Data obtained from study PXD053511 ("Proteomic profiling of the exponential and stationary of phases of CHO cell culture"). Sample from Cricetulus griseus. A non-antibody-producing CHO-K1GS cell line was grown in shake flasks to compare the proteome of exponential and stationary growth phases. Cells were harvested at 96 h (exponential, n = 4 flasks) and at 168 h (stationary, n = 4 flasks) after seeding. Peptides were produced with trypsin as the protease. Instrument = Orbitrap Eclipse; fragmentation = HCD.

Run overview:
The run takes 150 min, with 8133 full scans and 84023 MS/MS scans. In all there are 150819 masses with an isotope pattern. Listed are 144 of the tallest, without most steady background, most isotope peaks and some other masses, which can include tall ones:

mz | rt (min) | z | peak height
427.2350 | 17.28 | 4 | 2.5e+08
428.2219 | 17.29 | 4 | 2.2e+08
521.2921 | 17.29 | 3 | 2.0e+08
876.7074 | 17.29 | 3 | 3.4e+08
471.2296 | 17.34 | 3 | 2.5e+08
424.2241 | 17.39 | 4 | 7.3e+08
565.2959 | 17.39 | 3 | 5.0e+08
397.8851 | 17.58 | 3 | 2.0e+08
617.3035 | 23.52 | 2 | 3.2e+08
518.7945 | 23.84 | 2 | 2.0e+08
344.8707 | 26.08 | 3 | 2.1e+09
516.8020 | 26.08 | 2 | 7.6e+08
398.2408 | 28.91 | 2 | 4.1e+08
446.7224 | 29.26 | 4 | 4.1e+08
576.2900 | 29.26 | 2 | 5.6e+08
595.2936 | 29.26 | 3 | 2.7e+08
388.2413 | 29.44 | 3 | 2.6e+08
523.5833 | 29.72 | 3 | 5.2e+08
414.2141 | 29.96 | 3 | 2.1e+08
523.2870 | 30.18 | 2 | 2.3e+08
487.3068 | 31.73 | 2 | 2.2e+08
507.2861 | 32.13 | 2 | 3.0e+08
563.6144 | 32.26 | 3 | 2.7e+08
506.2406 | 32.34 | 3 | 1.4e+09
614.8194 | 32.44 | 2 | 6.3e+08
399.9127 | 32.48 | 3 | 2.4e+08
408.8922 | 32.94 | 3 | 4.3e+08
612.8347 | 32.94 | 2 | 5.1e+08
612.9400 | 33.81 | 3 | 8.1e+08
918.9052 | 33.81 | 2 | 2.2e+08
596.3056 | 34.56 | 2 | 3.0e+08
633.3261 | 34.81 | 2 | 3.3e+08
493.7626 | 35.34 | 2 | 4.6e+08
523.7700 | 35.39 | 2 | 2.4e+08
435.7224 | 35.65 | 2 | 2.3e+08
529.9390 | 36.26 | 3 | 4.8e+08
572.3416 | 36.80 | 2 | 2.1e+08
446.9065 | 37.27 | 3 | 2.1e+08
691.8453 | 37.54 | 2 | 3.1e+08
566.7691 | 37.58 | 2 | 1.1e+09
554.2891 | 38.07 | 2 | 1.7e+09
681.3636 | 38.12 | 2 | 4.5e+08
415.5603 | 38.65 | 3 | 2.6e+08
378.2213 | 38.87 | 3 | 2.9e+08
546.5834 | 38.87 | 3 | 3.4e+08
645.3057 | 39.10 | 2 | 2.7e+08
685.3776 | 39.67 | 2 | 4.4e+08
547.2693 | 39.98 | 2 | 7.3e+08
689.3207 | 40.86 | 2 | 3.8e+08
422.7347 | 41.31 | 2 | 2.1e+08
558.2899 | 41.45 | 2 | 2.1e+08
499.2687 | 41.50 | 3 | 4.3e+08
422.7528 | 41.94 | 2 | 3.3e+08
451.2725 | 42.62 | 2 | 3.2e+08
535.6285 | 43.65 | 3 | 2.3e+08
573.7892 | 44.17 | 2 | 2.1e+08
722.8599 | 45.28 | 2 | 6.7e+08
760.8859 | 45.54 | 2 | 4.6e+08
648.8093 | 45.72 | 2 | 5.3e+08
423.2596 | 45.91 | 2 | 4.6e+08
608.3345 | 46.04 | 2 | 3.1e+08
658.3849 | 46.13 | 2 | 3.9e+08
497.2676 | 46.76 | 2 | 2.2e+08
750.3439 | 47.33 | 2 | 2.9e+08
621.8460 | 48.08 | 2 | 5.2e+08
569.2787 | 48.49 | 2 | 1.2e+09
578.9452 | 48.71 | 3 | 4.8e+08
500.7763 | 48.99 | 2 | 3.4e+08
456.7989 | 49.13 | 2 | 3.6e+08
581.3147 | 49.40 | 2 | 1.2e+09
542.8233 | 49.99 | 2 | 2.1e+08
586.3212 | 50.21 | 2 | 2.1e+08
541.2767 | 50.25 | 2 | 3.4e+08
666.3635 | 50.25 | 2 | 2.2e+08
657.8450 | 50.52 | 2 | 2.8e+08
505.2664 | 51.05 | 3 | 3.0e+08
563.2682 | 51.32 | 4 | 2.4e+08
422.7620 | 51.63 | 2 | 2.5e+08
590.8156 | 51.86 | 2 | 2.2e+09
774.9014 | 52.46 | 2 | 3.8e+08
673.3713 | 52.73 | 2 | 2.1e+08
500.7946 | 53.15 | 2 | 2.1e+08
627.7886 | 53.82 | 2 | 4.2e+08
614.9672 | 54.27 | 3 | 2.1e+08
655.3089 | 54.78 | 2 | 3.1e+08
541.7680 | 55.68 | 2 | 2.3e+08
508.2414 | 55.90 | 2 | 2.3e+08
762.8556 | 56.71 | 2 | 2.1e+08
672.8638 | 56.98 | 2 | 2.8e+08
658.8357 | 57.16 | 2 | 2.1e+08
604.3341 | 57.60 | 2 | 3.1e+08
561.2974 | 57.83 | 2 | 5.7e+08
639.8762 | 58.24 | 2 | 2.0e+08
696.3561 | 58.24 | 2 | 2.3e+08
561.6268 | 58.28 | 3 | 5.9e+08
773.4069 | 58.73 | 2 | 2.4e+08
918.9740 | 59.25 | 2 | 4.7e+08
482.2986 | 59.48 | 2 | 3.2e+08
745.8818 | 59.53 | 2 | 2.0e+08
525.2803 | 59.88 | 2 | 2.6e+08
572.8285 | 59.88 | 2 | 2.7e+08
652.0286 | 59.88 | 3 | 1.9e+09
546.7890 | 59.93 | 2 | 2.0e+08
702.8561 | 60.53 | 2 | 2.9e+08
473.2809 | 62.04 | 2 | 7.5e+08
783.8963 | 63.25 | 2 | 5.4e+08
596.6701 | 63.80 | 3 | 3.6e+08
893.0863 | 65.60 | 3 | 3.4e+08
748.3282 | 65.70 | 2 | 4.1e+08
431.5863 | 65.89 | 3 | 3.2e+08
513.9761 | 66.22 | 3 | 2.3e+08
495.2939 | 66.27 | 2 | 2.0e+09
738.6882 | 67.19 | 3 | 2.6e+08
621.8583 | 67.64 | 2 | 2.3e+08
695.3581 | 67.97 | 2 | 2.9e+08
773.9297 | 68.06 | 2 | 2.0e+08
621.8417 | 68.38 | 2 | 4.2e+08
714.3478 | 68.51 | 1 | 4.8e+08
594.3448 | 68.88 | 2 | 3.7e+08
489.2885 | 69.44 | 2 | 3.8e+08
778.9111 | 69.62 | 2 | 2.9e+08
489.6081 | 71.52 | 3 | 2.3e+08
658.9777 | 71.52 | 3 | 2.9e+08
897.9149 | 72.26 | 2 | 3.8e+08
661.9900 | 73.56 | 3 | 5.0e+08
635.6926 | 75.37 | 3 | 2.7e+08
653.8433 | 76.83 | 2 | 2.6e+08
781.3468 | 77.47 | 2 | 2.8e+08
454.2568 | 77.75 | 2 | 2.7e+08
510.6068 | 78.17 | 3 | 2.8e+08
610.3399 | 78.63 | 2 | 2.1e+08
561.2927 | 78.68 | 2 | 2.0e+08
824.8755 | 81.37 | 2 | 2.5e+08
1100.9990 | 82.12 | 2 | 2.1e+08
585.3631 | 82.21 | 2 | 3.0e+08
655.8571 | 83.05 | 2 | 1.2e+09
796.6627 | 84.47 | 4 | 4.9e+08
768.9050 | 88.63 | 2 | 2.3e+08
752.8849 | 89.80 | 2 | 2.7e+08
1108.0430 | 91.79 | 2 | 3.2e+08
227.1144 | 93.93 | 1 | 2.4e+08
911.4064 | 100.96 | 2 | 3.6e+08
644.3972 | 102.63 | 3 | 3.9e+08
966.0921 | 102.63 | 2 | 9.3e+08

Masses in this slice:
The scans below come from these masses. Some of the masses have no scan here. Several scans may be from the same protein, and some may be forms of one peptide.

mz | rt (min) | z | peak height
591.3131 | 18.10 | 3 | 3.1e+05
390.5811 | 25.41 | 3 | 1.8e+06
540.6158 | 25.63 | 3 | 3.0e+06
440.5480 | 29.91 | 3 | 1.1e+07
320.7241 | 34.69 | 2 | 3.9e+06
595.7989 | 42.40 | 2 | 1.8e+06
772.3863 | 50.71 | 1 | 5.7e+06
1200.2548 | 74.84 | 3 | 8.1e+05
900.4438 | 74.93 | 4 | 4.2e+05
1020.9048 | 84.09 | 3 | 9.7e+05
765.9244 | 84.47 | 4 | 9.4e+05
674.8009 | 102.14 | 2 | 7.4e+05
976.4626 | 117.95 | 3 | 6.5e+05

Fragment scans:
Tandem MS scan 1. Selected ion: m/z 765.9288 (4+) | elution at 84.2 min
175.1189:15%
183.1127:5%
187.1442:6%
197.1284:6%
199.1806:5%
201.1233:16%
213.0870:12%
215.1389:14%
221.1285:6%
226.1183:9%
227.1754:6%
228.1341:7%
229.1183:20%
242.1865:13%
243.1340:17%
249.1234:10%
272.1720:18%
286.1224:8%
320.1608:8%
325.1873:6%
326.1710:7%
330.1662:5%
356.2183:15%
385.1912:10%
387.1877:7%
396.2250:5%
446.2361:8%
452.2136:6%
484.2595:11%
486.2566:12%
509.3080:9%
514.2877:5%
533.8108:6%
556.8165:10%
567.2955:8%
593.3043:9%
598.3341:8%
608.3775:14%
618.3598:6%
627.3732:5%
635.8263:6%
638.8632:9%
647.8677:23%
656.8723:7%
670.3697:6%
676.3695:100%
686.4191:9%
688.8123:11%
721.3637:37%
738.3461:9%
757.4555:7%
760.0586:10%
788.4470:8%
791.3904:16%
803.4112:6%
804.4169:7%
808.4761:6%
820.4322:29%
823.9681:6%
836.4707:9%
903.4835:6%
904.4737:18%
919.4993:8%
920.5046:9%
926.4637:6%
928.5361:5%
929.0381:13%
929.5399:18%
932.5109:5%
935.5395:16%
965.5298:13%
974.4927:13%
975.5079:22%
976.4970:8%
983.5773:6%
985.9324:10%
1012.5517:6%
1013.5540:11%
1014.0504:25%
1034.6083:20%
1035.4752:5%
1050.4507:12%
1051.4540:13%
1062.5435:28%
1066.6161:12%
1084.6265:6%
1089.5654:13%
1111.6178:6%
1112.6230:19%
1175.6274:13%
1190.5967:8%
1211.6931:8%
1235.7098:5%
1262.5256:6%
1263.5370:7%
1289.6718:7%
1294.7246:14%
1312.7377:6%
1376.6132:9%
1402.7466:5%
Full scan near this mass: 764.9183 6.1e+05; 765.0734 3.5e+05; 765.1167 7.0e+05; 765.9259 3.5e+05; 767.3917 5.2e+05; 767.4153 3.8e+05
Marked peaks:
* 175.1189 = y1
* 197.1284 = b2
* 325.1873 = internal PVQ
* 396.2250 = internal PVQA
* 452.2136 = internal PPQE
* 509.3080 = internal PVQAL
* 608.3775 = b6
* 618.3598 = y12 2+
* 676.3695 = y19 3+
* 686.4191 = y6
* 757.4555 = y7
* 788.4470 = y15 2+
* 808.4761 = a8
* 836.4707 = b8
* 935.5395 = b9
* 965.5298 = y18 2+
* 1014.0504 = y19 2+
* 1034.6083 = b10
* 1211.6931 = b12-NH3
* 1235.7098 = y12
Peptide call: VPVQALPMVVPPQEPDKPPANVATTLPVR, 90%

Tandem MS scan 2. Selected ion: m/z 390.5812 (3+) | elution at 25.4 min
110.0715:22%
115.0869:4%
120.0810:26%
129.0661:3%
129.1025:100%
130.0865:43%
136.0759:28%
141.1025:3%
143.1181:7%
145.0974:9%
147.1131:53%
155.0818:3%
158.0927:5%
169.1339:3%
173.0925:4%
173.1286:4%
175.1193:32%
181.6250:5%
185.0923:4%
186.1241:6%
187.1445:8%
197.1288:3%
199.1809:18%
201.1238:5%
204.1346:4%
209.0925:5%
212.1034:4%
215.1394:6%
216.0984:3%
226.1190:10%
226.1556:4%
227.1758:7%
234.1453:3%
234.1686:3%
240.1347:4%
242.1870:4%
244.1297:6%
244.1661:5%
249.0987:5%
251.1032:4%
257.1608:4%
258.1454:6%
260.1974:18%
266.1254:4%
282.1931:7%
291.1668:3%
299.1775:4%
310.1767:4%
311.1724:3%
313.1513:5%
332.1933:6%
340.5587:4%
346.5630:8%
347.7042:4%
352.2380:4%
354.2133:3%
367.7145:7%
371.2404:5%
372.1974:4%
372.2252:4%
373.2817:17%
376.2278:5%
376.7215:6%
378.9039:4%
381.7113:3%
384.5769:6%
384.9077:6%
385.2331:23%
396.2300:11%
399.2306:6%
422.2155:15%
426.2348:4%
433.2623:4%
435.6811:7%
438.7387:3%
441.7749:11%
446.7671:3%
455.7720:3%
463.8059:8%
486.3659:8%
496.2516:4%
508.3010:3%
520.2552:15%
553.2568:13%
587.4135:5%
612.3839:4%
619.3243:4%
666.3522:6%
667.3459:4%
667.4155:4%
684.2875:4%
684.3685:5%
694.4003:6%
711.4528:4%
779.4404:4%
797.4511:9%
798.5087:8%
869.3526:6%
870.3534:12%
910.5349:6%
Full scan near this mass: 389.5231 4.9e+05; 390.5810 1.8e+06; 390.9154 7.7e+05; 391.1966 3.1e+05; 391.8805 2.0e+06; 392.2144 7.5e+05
Marked peaks:
* 129.1025 = y1-H2O
* 130.0865 = y1-NH3
* 147.1131 = y1
* 187.1445 = y3 2+
* 226.1190 = b2-H2O
* 242.1870 = y2-H2O
* 244.1297 = b2
* 260.1974 = y2
* 313.1513 = internal PNT
* 352.2380 = y9 3+
* 354.2133 = b3-H2O
* 372.2252 = b3
* 373.2817 = y3
* 384.5769 = parent-H2O 3+
* 384.9077 = parent-NH3 3+
* 399.2306 = b7 2+
* 426.2348 = internal PNTL
* 446.7671 = b8-H2O 2+
* 455.7720 = b8 2+
* 463.8059 = y8 2+
* 486.3659 = y4
* 587.4135 = y5
* 666.3522 = b6-H2O
* 667.3459 = b6-NH3
* 684.3685 = b6
* 779.4404 = b7-H2O
* 797.4511 = b7
* 798.5087 = y7
* 910.5349 = b8
Peptide call: DKKPNTLLLK, 99%

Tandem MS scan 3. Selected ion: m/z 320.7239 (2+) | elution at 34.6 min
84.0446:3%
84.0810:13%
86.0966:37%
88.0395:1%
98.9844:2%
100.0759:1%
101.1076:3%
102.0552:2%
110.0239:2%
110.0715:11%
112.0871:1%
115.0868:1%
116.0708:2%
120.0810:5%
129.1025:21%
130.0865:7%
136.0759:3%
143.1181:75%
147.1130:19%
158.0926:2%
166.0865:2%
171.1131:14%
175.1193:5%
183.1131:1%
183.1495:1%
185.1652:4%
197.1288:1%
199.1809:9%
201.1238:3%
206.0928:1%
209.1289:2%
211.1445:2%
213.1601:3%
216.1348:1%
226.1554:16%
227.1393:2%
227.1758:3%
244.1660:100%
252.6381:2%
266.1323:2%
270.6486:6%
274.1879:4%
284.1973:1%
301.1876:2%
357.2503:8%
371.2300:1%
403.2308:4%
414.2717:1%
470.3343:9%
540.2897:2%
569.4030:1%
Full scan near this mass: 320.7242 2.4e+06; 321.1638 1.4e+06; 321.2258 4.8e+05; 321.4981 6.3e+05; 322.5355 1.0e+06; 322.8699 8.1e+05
Marked peaks: none
Peptide call: not identified

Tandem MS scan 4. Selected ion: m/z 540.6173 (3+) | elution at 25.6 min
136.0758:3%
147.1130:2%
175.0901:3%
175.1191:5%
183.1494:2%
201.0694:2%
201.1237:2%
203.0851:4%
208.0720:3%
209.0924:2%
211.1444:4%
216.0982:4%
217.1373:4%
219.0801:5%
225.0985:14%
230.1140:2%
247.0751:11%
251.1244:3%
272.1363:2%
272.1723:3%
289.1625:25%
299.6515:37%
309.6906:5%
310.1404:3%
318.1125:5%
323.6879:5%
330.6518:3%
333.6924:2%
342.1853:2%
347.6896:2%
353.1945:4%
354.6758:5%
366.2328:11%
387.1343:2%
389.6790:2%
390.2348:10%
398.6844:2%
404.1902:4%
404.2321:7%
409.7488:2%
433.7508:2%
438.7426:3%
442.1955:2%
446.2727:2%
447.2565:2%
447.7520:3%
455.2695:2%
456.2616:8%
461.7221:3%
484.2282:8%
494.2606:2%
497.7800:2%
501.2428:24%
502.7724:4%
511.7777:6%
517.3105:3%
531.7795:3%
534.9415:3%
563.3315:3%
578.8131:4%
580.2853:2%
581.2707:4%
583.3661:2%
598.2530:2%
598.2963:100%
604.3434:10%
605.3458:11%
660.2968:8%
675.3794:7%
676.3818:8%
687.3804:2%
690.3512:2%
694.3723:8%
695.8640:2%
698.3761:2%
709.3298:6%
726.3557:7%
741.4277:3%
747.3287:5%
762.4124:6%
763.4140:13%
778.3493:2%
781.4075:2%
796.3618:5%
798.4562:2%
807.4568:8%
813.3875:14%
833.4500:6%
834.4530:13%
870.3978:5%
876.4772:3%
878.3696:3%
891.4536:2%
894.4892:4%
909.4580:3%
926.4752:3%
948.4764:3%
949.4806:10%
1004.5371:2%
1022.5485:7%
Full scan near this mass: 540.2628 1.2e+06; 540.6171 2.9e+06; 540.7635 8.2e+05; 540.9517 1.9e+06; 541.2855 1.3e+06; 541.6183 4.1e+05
Marked peaks:
* 175.1191 = y1
* 183.1494 = internal PL-CO
* 201.1237 = internal LS
* 211.1444 = internal PL
* 216.0982 = internal SQ
* 225.0985 = b2
* 251.1244 = y4 2+
* 272.1363 = y2-NH3
* 289.1625 = y2
* 299.6515 = y5 2+
* 310.1404 = internal PPD
* 342.1853 = internal PLM
* 347.6896 = b6 2+
* 353.1945 = b3
* 354.6758 = y6-H2O 2+
* 398.6844 = y7-NH3 2+
* 404.1902 = y3
* 404.2321 = b7 2+
* 438.7426 = b8-H2O 2+
* 447.7520 = b8 2+
* 455.2695 = internal PLML
* 501.2428 = y4
* 502.7724 = b9-H2O 2+
* 511.7777 = b9 2+
* 534.9415 = parent-NH3 3+
* 563.3315 = b5
* 580.2853 = y5-H2O
* 581.2707 = y5-NH3
* 598.2963 = y5
* 694.3723 = b6
* 698.3761 = y12 2+
* 709.3298 = y6-NH3
* 726.3557 = y6
* 796.3618 = y7-NH3
* 807.4568 = b7
* 813.3875 = y7
* 876.4772 = b8-H2O
* 894.4892 = b8
* 926.4752 = y8
* 1004.5371 = b9-H2O
* 1022.5485 = b9
Peptide call: SHKPLMLSQPPDNR, 99%
Apparently also in the isolation window: MDASASAATVR (2+), giving b2 247.0751, b3 318.1125, y4 446.2727, y5 517.3105, y6 604.3434, y7 675.3794, y8 762.4124, y9 833.4500, y10 948.4764

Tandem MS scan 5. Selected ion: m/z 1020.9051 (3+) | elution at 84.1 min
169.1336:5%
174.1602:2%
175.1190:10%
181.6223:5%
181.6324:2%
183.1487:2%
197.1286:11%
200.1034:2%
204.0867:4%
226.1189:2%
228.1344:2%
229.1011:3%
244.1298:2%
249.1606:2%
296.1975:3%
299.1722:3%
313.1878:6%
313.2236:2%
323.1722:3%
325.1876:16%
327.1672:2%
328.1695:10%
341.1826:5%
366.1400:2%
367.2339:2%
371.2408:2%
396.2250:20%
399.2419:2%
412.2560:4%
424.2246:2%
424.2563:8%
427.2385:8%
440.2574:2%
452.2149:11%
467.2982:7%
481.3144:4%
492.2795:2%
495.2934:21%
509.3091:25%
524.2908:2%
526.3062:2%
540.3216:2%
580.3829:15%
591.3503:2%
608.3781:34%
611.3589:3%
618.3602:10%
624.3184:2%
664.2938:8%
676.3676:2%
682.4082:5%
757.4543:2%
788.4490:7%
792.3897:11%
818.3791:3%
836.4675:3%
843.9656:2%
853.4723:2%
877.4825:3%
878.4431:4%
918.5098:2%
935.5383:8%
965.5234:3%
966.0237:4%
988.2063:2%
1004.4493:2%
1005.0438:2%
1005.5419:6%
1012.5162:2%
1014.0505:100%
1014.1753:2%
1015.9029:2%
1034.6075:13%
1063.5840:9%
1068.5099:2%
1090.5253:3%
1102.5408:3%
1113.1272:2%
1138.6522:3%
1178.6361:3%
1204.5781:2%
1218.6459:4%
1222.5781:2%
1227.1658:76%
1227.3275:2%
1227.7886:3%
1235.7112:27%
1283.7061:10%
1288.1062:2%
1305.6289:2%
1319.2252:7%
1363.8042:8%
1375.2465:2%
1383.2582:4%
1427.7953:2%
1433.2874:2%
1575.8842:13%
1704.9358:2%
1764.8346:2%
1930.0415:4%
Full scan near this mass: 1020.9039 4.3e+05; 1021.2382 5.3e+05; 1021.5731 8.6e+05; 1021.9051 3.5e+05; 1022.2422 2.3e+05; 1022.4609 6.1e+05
The same neutral mass as scan 1, at another charge and at about the same time. Shared peaks include that scan's b10, y1, y7, y12, y12 2+, y15 2+, y18 2+ and y19 2+.
Marked peaks:
* 169.1336 = a2
* 175.1190 = y1
* 197.1286 = b2
* 200.1034 = internal QA
* 226.1189 = internal PQ
* 228.1344 = internal VQ
* 229.1011 = internal PM
* 244.1298 = internal DK
* 296.1975 = b3
* 299.1722 = internal VQA
* 313.1878 = internal QAL
* 323.1722 = internal PPQ
* 325.1876 = internal PVQ
* 328.1695 = internal PMV
* 341.1826 = internal PDK
* 371.2408 = y3
* 396.2250 = internal PVQA
* 412.2560 = internal VQAL
* 424.2563 = b4
* 427.2385 = internal PMVV
* 452.2149 = internal PPQE
* 467.2982 = y4-NH3
* 495.2934 = b5
* 509.3091 = internal PVQAL
* 524.2908 = internal PMVVP
* 580.3829 = a6
* 591.3503 = b6-NH3
* 608.3781 = b6
* 618.3602 = y12 2+
* 664.2938 = internal PPQEPD
* 682.4082 = y13 2+
* 757.4543 = y7
* 788.4490 = y15 2+
* 836.4675 = b8
* 843.9656 = y16-H2O 2+
* 918.5098 = b9-NH3
* 935.5383 = b9
* 965.5234 = y18 2+
* 966.0237 = y18 2+ isotope
* 1005.0438 = y19-H2O 2+
* 1005.5419 = y19-NH3 2+
* 1014.0505 = y19 2+
* 1034.6075 = b10
* 1063.5840 = y20 2+
* 1113.1272 = y21 2+
* 1138.6522 = y11
* 1178.6361 = y22 2+
* 1218.6459 = y23-NH3 2+
* 1227.1658 = y23 2+
* 1235.7112 = y12
* 1283.7061 = y24 2+
* 1319.2252 = y25 2+
* 1363.8042 = y13
* 1383.2582 = y26 2+
* 1575.8842 = y15
* 1704.9358 = y16
* 1930.0415 = y18
Peptide call: VPVQALPMVVPPQEPDKPPANVATTLPVR, 99%

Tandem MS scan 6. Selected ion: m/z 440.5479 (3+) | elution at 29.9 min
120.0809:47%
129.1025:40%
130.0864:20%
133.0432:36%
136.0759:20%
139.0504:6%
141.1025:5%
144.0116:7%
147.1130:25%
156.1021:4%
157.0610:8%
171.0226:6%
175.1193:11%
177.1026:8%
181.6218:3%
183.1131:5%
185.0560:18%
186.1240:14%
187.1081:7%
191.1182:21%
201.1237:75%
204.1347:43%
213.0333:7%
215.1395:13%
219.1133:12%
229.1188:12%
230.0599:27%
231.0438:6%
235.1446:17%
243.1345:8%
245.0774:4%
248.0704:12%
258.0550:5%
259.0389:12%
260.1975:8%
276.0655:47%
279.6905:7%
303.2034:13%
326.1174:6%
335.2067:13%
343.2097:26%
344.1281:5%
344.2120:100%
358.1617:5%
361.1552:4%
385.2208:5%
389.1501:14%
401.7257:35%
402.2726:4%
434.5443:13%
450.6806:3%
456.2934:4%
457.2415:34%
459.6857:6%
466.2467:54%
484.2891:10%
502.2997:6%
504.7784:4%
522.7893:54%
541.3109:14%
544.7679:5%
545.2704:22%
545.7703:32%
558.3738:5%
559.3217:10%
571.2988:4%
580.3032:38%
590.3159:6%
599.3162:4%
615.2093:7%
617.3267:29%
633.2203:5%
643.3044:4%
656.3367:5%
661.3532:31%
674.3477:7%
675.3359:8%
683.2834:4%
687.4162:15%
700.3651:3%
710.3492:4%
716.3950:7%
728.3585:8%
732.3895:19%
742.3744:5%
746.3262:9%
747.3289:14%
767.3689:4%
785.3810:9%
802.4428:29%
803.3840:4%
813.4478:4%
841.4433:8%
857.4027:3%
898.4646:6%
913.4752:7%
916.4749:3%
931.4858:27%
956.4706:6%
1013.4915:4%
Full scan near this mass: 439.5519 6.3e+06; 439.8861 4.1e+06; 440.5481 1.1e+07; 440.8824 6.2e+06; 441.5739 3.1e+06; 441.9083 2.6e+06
Marked peaks:
* 129.1025 = y1-H2O
* 130.0864 = y1-NH3
* 133.0432 = a1
* 147.1130 = y1
* 186.1240 = y2-H2O
* 187.1081 = y2-NH3
* 201.1237 = internal DL-CO
* 204.1347 = y2
* 215.1395 = internal LE-CO
* 229.1188 = internal DL
* 243.1345 = internal LE
* 245.0774 = internal ED
* 248.0704 = a2
* 258.0550 = b2-H2O
* 276.0655 = b2
* 279.6905 = y5 2+
* 303.2034 = y3
* 335.2067 = y6-H2O 2+
* 344.2120 = y6 2+
* 358.1617 = internal DLE
* 361.1552 = a3
* 385.2208 = internal ERV
* 389.1501 = b3
* 401.7257 = y7 2+
* 402.2726 = y4
* 434.5443 = parent-H2O 3+
* 450.6806 = b7-H2O 2+
* 457.2415 = y8-H2O 2+
* 459.6857 = b7 2+
* 466.2467 = y8 2+
* 484.2891 = internal ERVV
* 522.7893 = y9 2+
* 558.3738 = y5
* 571.2988 = y10-H2O 2+
* 580.3032 = y10 2+
* 615.2093 = b5-H2O
* 633.2203 = b5
* 687.4162 = y6
* 802.4428 = y7
* 913.4752 = y8-H2O
* 931.4858 = y8
Peptide call: C[Carbamidomethyl]DLEDERVVGK, 99%

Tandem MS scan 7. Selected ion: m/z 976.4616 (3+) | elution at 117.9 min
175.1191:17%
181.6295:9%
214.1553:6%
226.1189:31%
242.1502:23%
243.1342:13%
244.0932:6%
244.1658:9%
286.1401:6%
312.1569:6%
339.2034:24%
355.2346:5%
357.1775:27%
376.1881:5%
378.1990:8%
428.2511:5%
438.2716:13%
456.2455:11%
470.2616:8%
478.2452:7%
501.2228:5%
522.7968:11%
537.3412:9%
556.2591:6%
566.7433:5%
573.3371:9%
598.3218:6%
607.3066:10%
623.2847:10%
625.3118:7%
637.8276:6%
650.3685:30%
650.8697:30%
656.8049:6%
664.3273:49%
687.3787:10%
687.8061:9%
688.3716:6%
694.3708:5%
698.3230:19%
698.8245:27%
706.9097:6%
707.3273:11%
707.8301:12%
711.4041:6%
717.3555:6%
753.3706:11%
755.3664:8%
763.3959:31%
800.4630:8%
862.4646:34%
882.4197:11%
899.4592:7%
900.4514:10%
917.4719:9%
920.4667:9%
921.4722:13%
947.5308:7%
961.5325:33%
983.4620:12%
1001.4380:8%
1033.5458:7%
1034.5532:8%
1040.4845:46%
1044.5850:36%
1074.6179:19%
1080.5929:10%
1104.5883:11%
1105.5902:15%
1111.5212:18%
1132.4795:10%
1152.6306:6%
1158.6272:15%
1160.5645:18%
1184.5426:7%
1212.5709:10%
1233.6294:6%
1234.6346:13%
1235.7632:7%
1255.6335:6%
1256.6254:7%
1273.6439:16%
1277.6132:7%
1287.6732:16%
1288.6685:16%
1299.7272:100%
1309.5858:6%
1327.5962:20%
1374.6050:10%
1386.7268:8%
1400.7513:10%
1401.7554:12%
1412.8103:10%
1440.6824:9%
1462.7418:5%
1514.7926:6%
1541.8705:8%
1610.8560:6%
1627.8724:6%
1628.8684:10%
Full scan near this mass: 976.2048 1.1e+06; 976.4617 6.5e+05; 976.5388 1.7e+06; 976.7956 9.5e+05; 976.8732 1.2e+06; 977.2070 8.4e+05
Marked peaks:
* 175.1191 = y1
* 357.1775 = b3
* 428.2511 = a4
* 456.2455 = b4
* 478.2452 = y4
* 556.2591 = y10 2+
* 607.3066 = y5-H2O
* 625.3118 = y5
* 753.3706 = y6
* 882.4197 = y7
* 983.4620 = y8
* 1001.4380 = b9
* 1040.4845 = y9
* 1111.5212 = y10
* 1132.4795 = b10
* 1212.5709 = y11
* 1309.5858 = y12-H2O
* 1327.5962 = y12
* 1374.6050 = b12
* 1440.6824 = y13
Peptide call: QVEVDAQQCMLEILDTAGTEQFTAMR, 98%

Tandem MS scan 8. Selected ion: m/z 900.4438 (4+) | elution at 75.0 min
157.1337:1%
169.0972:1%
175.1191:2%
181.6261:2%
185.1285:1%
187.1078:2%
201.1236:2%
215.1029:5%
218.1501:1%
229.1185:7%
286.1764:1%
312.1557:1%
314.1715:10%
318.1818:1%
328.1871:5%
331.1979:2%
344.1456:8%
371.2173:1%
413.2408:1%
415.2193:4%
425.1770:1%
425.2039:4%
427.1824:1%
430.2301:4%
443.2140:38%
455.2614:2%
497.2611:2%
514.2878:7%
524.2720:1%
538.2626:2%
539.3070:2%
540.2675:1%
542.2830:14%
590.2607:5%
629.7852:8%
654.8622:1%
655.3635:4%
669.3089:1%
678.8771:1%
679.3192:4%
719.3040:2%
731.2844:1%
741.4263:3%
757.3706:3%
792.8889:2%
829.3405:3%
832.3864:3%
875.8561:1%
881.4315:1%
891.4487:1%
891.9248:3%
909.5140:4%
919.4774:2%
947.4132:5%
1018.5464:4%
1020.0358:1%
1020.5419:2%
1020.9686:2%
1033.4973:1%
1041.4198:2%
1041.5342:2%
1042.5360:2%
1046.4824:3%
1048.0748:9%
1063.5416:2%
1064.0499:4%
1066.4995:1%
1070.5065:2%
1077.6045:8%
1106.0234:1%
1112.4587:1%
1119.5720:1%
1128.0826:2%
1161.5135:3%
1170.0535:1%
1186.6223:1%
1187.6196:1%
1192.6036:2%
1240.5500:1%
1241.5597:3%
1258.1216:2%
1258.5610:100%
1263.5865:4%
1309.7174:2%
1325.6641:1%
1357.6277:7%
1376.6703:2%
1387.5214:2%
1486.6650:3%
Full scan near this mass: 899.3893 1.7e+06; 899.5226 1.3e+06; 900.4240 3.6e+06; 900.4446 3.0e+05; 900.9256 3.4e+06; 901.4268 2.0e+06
Marked peaks:
* 175.1191 = y1
* 371.2173 = y6 2+
* 455.2614 = y8 2+
* 539.3070 = y10 2+
* 731.2844 = b8
* 741.4263 = y6
* 909.5140 = y8
* 1048.0748 = y20 2+
* 1077.6045 = y10
* 1387.5214 = b16-H2O
Peptide call: SEGEGEAASADDGAASVPGAGPKPWQVPAPAPEVQIR, 60%; alternatively another sequence or form, 40%
Apparently also in the isolation window: VDVEVPDVDLEC[Carbamidomethyl]PDAK (2+), giving b2 215.1029, y2 218.1501, b3 314.1715, y4 430.2301, b4 443.2140, b5 542.2830, y5 590.2607, y6 719.3040, y7 832.3864, y8 947.4132, y9 1046.4824, y10 1161.5135, y11 1258.5610, y12 1357.6277, y13 1486.6650

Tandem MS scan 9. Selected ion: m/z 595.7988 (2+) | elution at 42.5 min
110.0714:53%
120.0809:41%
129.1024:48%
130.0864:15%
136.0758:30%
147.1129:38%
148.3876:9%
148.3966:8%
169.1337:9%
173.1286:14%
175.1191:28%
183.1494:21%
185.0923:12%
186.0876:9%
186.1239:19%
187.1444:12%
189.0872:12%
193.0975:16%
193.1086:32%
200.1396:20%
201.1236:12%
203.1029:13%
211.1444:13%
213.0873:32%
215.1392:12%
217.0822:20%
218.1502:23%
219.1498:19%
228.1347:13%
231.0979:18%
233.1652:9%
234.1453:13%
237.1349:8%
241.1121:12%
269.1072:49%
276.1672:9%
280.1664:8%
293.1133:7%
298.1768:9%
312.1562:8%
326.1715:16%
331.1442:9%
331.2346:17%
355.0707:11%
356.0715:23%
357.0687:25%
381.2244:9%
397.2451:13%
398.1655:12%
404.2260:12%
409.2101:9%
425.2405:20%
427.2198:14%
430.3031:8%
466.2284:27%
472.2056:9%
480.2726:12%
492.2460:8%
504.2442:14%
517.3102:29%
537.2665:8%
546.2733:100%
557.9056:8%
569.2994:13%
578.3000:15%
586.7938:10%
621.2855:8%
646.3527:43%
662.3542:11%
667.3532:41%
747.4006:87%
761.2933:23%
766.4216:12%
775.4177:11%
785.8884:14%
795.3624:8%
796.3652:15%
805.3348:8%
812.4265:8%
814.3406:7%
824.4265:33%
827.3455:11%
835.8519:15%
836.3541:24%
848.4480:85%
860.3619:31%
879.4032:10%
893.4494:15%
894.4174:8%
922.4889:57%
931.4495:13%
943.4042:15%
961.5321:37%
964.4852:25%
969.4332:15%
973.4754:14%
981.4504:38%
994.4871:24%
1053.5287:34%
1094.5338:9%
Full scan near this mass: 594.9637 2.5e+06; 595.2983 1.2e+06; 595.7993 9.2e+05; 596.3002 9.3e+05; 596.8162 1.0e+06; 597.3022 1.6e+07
Marked peaks:
* 110.0714 = immonium H
* 120.0809 = immonium F
* 129.1024 = y1-H2O
* 130.0864 = y1-NH3
* 147.1129 = y1
* 200.1396 = y2-H2O
* 201.1236 = y2-NH3
* 218.1502 = y2
* 241.1121 = a2
* 269.1072 = b2
* 331.2346 = y3
* 398.1655 = b3-H2O
* 430.3031 = y4
* 586.7938 = parent-H2O 2+
* 761.2933 = b6
* 775.4177 = y7
* 860.3619 = b7
* 922.4889 = y8
* 1053.5287 = y9
Peptide call: HMFSEEVLAK, 99%
Apparently also in the isolation window: ETLTTELQTR (2+), giving y1 175.1191, b2 231.0979, y2 276.1672, y3 404.2260, y4 517.3102, y5 646.3527, y6 747.4006, y7 848.4480, y8 961.5321

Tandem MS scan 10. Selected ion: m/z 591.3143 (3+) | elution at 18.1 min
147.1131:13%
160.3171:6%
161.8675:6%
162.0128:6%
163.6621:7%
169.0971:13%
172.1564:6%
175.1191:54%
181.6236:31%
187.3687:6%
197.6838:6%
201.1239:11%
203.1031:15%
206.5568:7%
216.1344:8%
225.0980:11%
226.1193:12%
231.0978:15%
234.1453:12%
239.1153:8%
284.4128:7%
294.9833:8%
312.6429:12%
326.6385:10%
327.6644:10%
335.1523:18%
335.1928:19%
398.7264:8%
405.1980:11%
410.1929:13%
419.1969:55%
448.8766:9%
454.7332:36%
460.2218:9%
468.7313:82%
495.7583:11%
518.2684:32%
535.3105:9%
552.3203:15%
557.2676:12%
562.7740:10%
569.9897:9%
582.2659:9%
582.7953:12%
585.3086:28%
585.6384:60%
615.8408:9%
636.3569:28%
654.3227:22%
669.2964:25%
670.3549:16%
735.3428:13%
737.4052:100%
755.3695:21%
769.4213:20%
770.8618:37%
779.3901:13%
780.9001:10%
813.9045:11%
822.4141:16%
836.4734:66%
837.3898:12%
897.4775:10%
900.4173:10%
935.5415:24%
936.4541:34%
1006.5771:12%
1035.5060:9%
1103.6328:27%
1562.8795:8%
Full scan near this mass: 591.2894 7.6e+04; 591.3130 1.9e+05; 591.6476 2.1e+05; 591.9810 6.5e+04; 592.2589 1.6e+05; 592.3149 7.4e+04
Marked peaks:
* 147.1131 = y1
* 169.0971 = internal PA
* 201.1239 = internal VT
* 203.1031 = internal TT
* 216.1344 = b2
* 225.0980 = internal HS
* 234.1453 = y2
* 326.6385 = b6-NH3 2+
* 335.1523 = b6 2+
* 335.1928 = y3
* 410.1929 = b8-H2O 2+
* 419.1969 = b8 2+
* 460.2218 = b9-NH3 2+
* 468.7313 = b9 2+
* 518.2684 = b10 2+
* 535.3105 = y5
* 552.3203 = y11 2+
* 582.2659 = b5
* 585.3086 = parent-H2O 3+
* 585.6384 = parent-NH3 3+
* 636.3569 = y6
* 669.2964 = b6
* 737.4052 = y7
* 813.9045 = y16-NH3 2+
* 822.4141 = y16 2+
* 836.4734 = y8
* 837.3898 = b8
* 935.5415 = y9
* 936.4541 = b9
* 1006.5771 = y10
* 1103.6328 = y11
Peptide call: KSDNHSPAVVTTTVTSK, 99%

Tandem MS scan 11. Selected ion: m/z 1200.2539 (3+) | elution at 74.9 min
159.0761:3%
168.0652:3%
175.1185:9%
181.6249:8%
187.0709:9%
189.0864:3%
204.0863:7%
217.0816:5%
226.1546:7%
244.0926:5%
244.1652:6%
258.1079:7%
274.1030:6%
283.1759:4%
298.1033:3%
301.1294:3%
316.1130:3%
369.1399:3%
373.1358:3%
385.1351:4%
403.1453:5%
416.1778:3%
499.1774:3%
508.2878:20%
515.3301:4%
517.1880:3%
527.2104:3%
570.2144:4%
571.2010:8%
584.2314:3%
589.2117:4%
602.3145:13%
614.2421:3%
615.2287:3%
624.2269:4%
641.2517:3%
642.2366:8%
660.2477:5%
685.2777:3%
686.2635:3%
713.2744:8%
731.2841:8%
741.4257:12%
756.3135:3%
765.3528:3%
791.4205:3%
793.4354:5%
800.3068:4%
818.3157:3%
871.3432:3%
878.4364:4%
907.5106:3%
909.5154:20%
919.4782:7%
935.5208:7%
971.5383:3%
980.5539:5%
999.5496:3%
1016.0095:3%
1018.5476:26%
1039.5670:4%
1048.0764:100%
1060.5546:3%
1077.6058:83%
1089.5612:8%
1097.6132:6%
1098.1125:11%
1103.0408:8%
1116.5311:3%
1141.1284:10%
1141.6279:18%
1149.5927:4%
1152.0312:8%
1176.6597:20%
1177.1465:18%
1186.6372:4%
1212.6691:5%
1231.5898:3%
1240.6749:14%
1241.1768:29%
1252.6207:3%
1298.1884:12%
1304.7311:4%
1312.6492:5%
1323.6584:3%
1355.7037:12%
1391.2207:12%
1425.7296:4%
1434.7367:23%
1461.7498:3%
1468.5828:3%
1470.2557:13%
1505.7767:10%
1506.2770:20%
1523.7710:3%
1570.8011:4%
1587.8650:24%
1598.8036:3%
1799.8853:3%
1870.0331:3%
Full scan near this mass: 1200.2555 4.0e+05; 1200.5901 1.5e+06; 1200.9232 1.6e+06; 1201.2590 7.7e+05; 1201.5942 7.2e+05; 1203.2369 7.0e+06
Marked peaks:
* 159.0761 = internal AS
* 175.1185 = y1
* 187.0709 = internal EG
* 189.0864 = a2
* 217.0816 = b2
* 226.1546 = internal PK
* 244.0926 = internal GEG
* 258.1079 = internal GEA
* 274.1030 = b3
* 283.1759 = internal GPK
* 298.1033 = internal EGE-H2O
* 316.1130 = internal EGE
* 373.1358 = internal EGEG
* 385.1351 = b4-H2O
* 403.1453 = b4
* 508.2878 = internal PGAGPK
* 515.3301 = y4
* 571.2010 = b6-H2O
* 589.2117 = b6
* 642.2366 = b7-H2O
* 660.2477 = b7
* 713.2744 = b8-H2O
* 731.2841 = b8
* 741.4257 = y6
* 800.3068 = b9-H2O
* 818.3157 = b9
* 871.3432 = b10-H2O
* 909.5154 = y8
* 935.5208 = y17 2+
* 980.5539 = y9
* 999.5496 = y19 2+
* 1039.5670 = y20-NH3 2+
* 1048.0764 = y20 2+
* 1077.6058 = y10
* 1097.6132 = y21 2+
* 1098.1125 = y21 2+ isotope
* 1141.1284 = y22 2+
* 1141.6279 = y22 2+ isotope
* 1240.6749 = y25 2+
* 1241.1768 = y25 2+ isotope
* 1298.1884 = y26 2+
* 1304.7311 = y12
* 1355.7037 = y27 2+
* 1391.2207 = y28 2+
* 1425.7296 = y29-H2O 2+
* 1434.7367 = y29 2+
* 1461.7498 = y30-NH3 2+
* 1470.2557 = y30 2+
* 1505.7767 = y31 2+
* 1506.2770 = y31 2+ isotope
* 1587.8650 = y14
* 1598.8036 = y33 2+
* 1799.8853 = parent 2+
* 1870.0331 = y17
Peptide call: SEGEGEAASADDGAASVPGAGPKPWQVPAPAPEVQIR, 99%

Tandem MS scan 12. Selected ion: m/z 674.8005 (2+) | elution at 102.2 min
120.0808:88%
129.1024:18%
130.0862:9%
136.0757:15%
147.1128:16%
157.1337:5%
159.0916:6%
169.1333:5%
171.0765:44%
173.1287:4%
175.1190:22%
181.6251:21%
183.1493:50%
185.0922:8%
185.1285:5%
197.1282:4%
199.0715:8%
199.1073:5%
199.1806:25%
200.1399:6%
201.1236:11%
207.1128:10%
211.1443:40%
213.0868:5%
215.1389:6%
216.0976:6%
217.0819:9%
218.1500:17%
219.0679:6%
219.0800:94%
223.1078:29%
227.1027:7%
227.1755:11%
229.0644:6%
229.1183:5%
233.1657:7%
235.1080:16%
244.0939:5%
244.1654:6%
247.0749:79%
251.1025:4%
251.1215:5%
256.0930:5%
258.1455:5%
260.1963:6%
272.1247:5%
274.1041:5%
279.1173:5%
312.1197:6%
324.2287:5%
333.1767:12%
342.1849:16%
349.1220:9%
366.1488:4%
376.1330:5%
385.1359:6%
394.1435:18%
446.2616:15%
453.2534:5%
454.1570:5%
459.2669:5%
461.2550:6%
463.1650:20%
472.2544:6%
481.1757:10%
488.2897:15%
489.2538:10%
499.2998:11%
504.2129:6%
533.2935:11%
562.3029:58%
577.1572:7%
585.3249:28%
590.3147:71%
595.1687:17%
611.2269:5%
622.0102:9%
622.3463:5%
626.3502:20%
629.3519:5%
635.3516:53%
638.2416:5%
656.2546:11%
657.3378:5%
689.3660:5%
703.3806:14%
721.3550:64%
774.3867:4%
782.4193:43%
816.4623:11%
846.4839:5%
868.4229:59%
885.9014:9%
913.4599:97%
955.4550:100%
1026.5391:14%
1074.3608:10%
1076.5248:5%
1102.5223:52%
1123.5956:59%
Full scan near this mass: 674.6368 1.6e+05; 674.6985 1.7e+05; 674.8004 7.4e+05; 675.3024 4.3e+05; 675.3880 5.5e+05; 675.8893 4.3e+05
Marked peaks:
* 120.0808 = immonium F
* 129.1024 = y1-H2O
* 130.0862 = y1-NH3
* 147.1128 = y1
* 200.1399 = y2-H2O
* 201.1236 = y2-NH3
* 207.1128 = internal FS-CO
* 218.1500 = y2
* 219.0800 = a2
* 229.0644 = b2-H2O
* 229.1183 = internal LD
* 235.1080 = internal FS
* 247.0749 = b2
* 251.1215 = internal MF-CO
* 258.1455 = internal GSL
* 279.1173 = internal MF
* 333.1767 = y3
* 366.1488 = a3
* 376.1330 = b3-H2O
* 394.1435 = b3
* 446.2616 = y4
* 463.1650 = b4-H2O
* 481.1757 = b4
* 533.2935 = y5
* 590.3147 = y6
* 721.3550 = y7
* 868.4229 = y8
* 955.4550 = y9
* 1102.5223 = y10
Peptide call: DMFSFMGSLDAK, 99%
Apparently also in the isolation window: ILPIMFPSLYR (2+), giving y1 175.1190, b2 227.1755, b3 324.2287, y5 635.3516, y6 782.4193, y7 913.4599, y8 1026.5391, y9 1123.5956

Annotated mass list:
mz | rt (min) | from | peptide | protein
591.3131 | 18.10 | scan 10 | KSDNHSPAVVTTTVTSK | Ankrd17
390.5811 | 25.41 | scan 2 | DKKPNTLLLK | Ptcd2
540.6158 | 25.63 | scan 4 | SHKPLMLSQPPDNR | Rab33b
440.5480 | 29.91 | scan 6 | C[Carbamidomethyl]DLEDERVVGK | Rap1b
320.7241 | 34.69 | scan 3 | not assigned | -
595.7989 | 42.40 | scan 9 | HMFSEEVLAK | Ptcd2
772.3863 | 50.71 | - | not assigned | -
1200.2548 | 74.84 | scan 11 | SEGEGEAASADDGAASVPGAGPKPWQVPAPAPEVQIR | Babam1
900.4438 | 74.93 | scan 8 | SEGEGEAASADDGAASVPGAGPKPWQVPAPAPEVQIR (uncertain) | Babam1, if the peptide is right
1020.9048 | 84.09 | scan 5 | VPVQALPMVVPPQEPDKPPANVATTLPVR | Ankrd17
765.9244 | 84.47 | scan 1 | VPVQALPMVVPPQEPDKPPANVATTLPVR | Ankrd17
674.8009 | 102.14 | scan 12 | DMFSFMGSLDAK | Babam1
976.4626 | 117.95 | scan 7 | QVEVDAQQCMLEILDTAGTEQFTAMR | Rap1b

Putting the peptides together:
- Scans 1, 5 and 10: 2 peptides of Ankyrin repeat domain-containing protein 17 (Ankrd17, A0A8C2MEW3). These scans cover residues 744-772 and 1631-1647 of its 2598 residues.
- Scans 2 and 9: 2 peptides of Pentatricopeptide repeat-containing protein 2, mitochondrial (Ptcd2, A0A8C2QIL3). These scans cover residues 376-385 and 428-437 of its 456 residues.
- Scans 6 and 7: 2 peptides of small monomeric GTPase (Rap1b, G3GY22). These scans cover residues 43-68 and 118-128 of its 184 residues.
- Scans 11 and 12: 2 peptides of BRISC and BRCA1-A complex member 1 (Babam1, A0A8C2M8E3). These scans cover residues 56-92 and 270-281 of its 335 residues. Scan 8 may belong here too.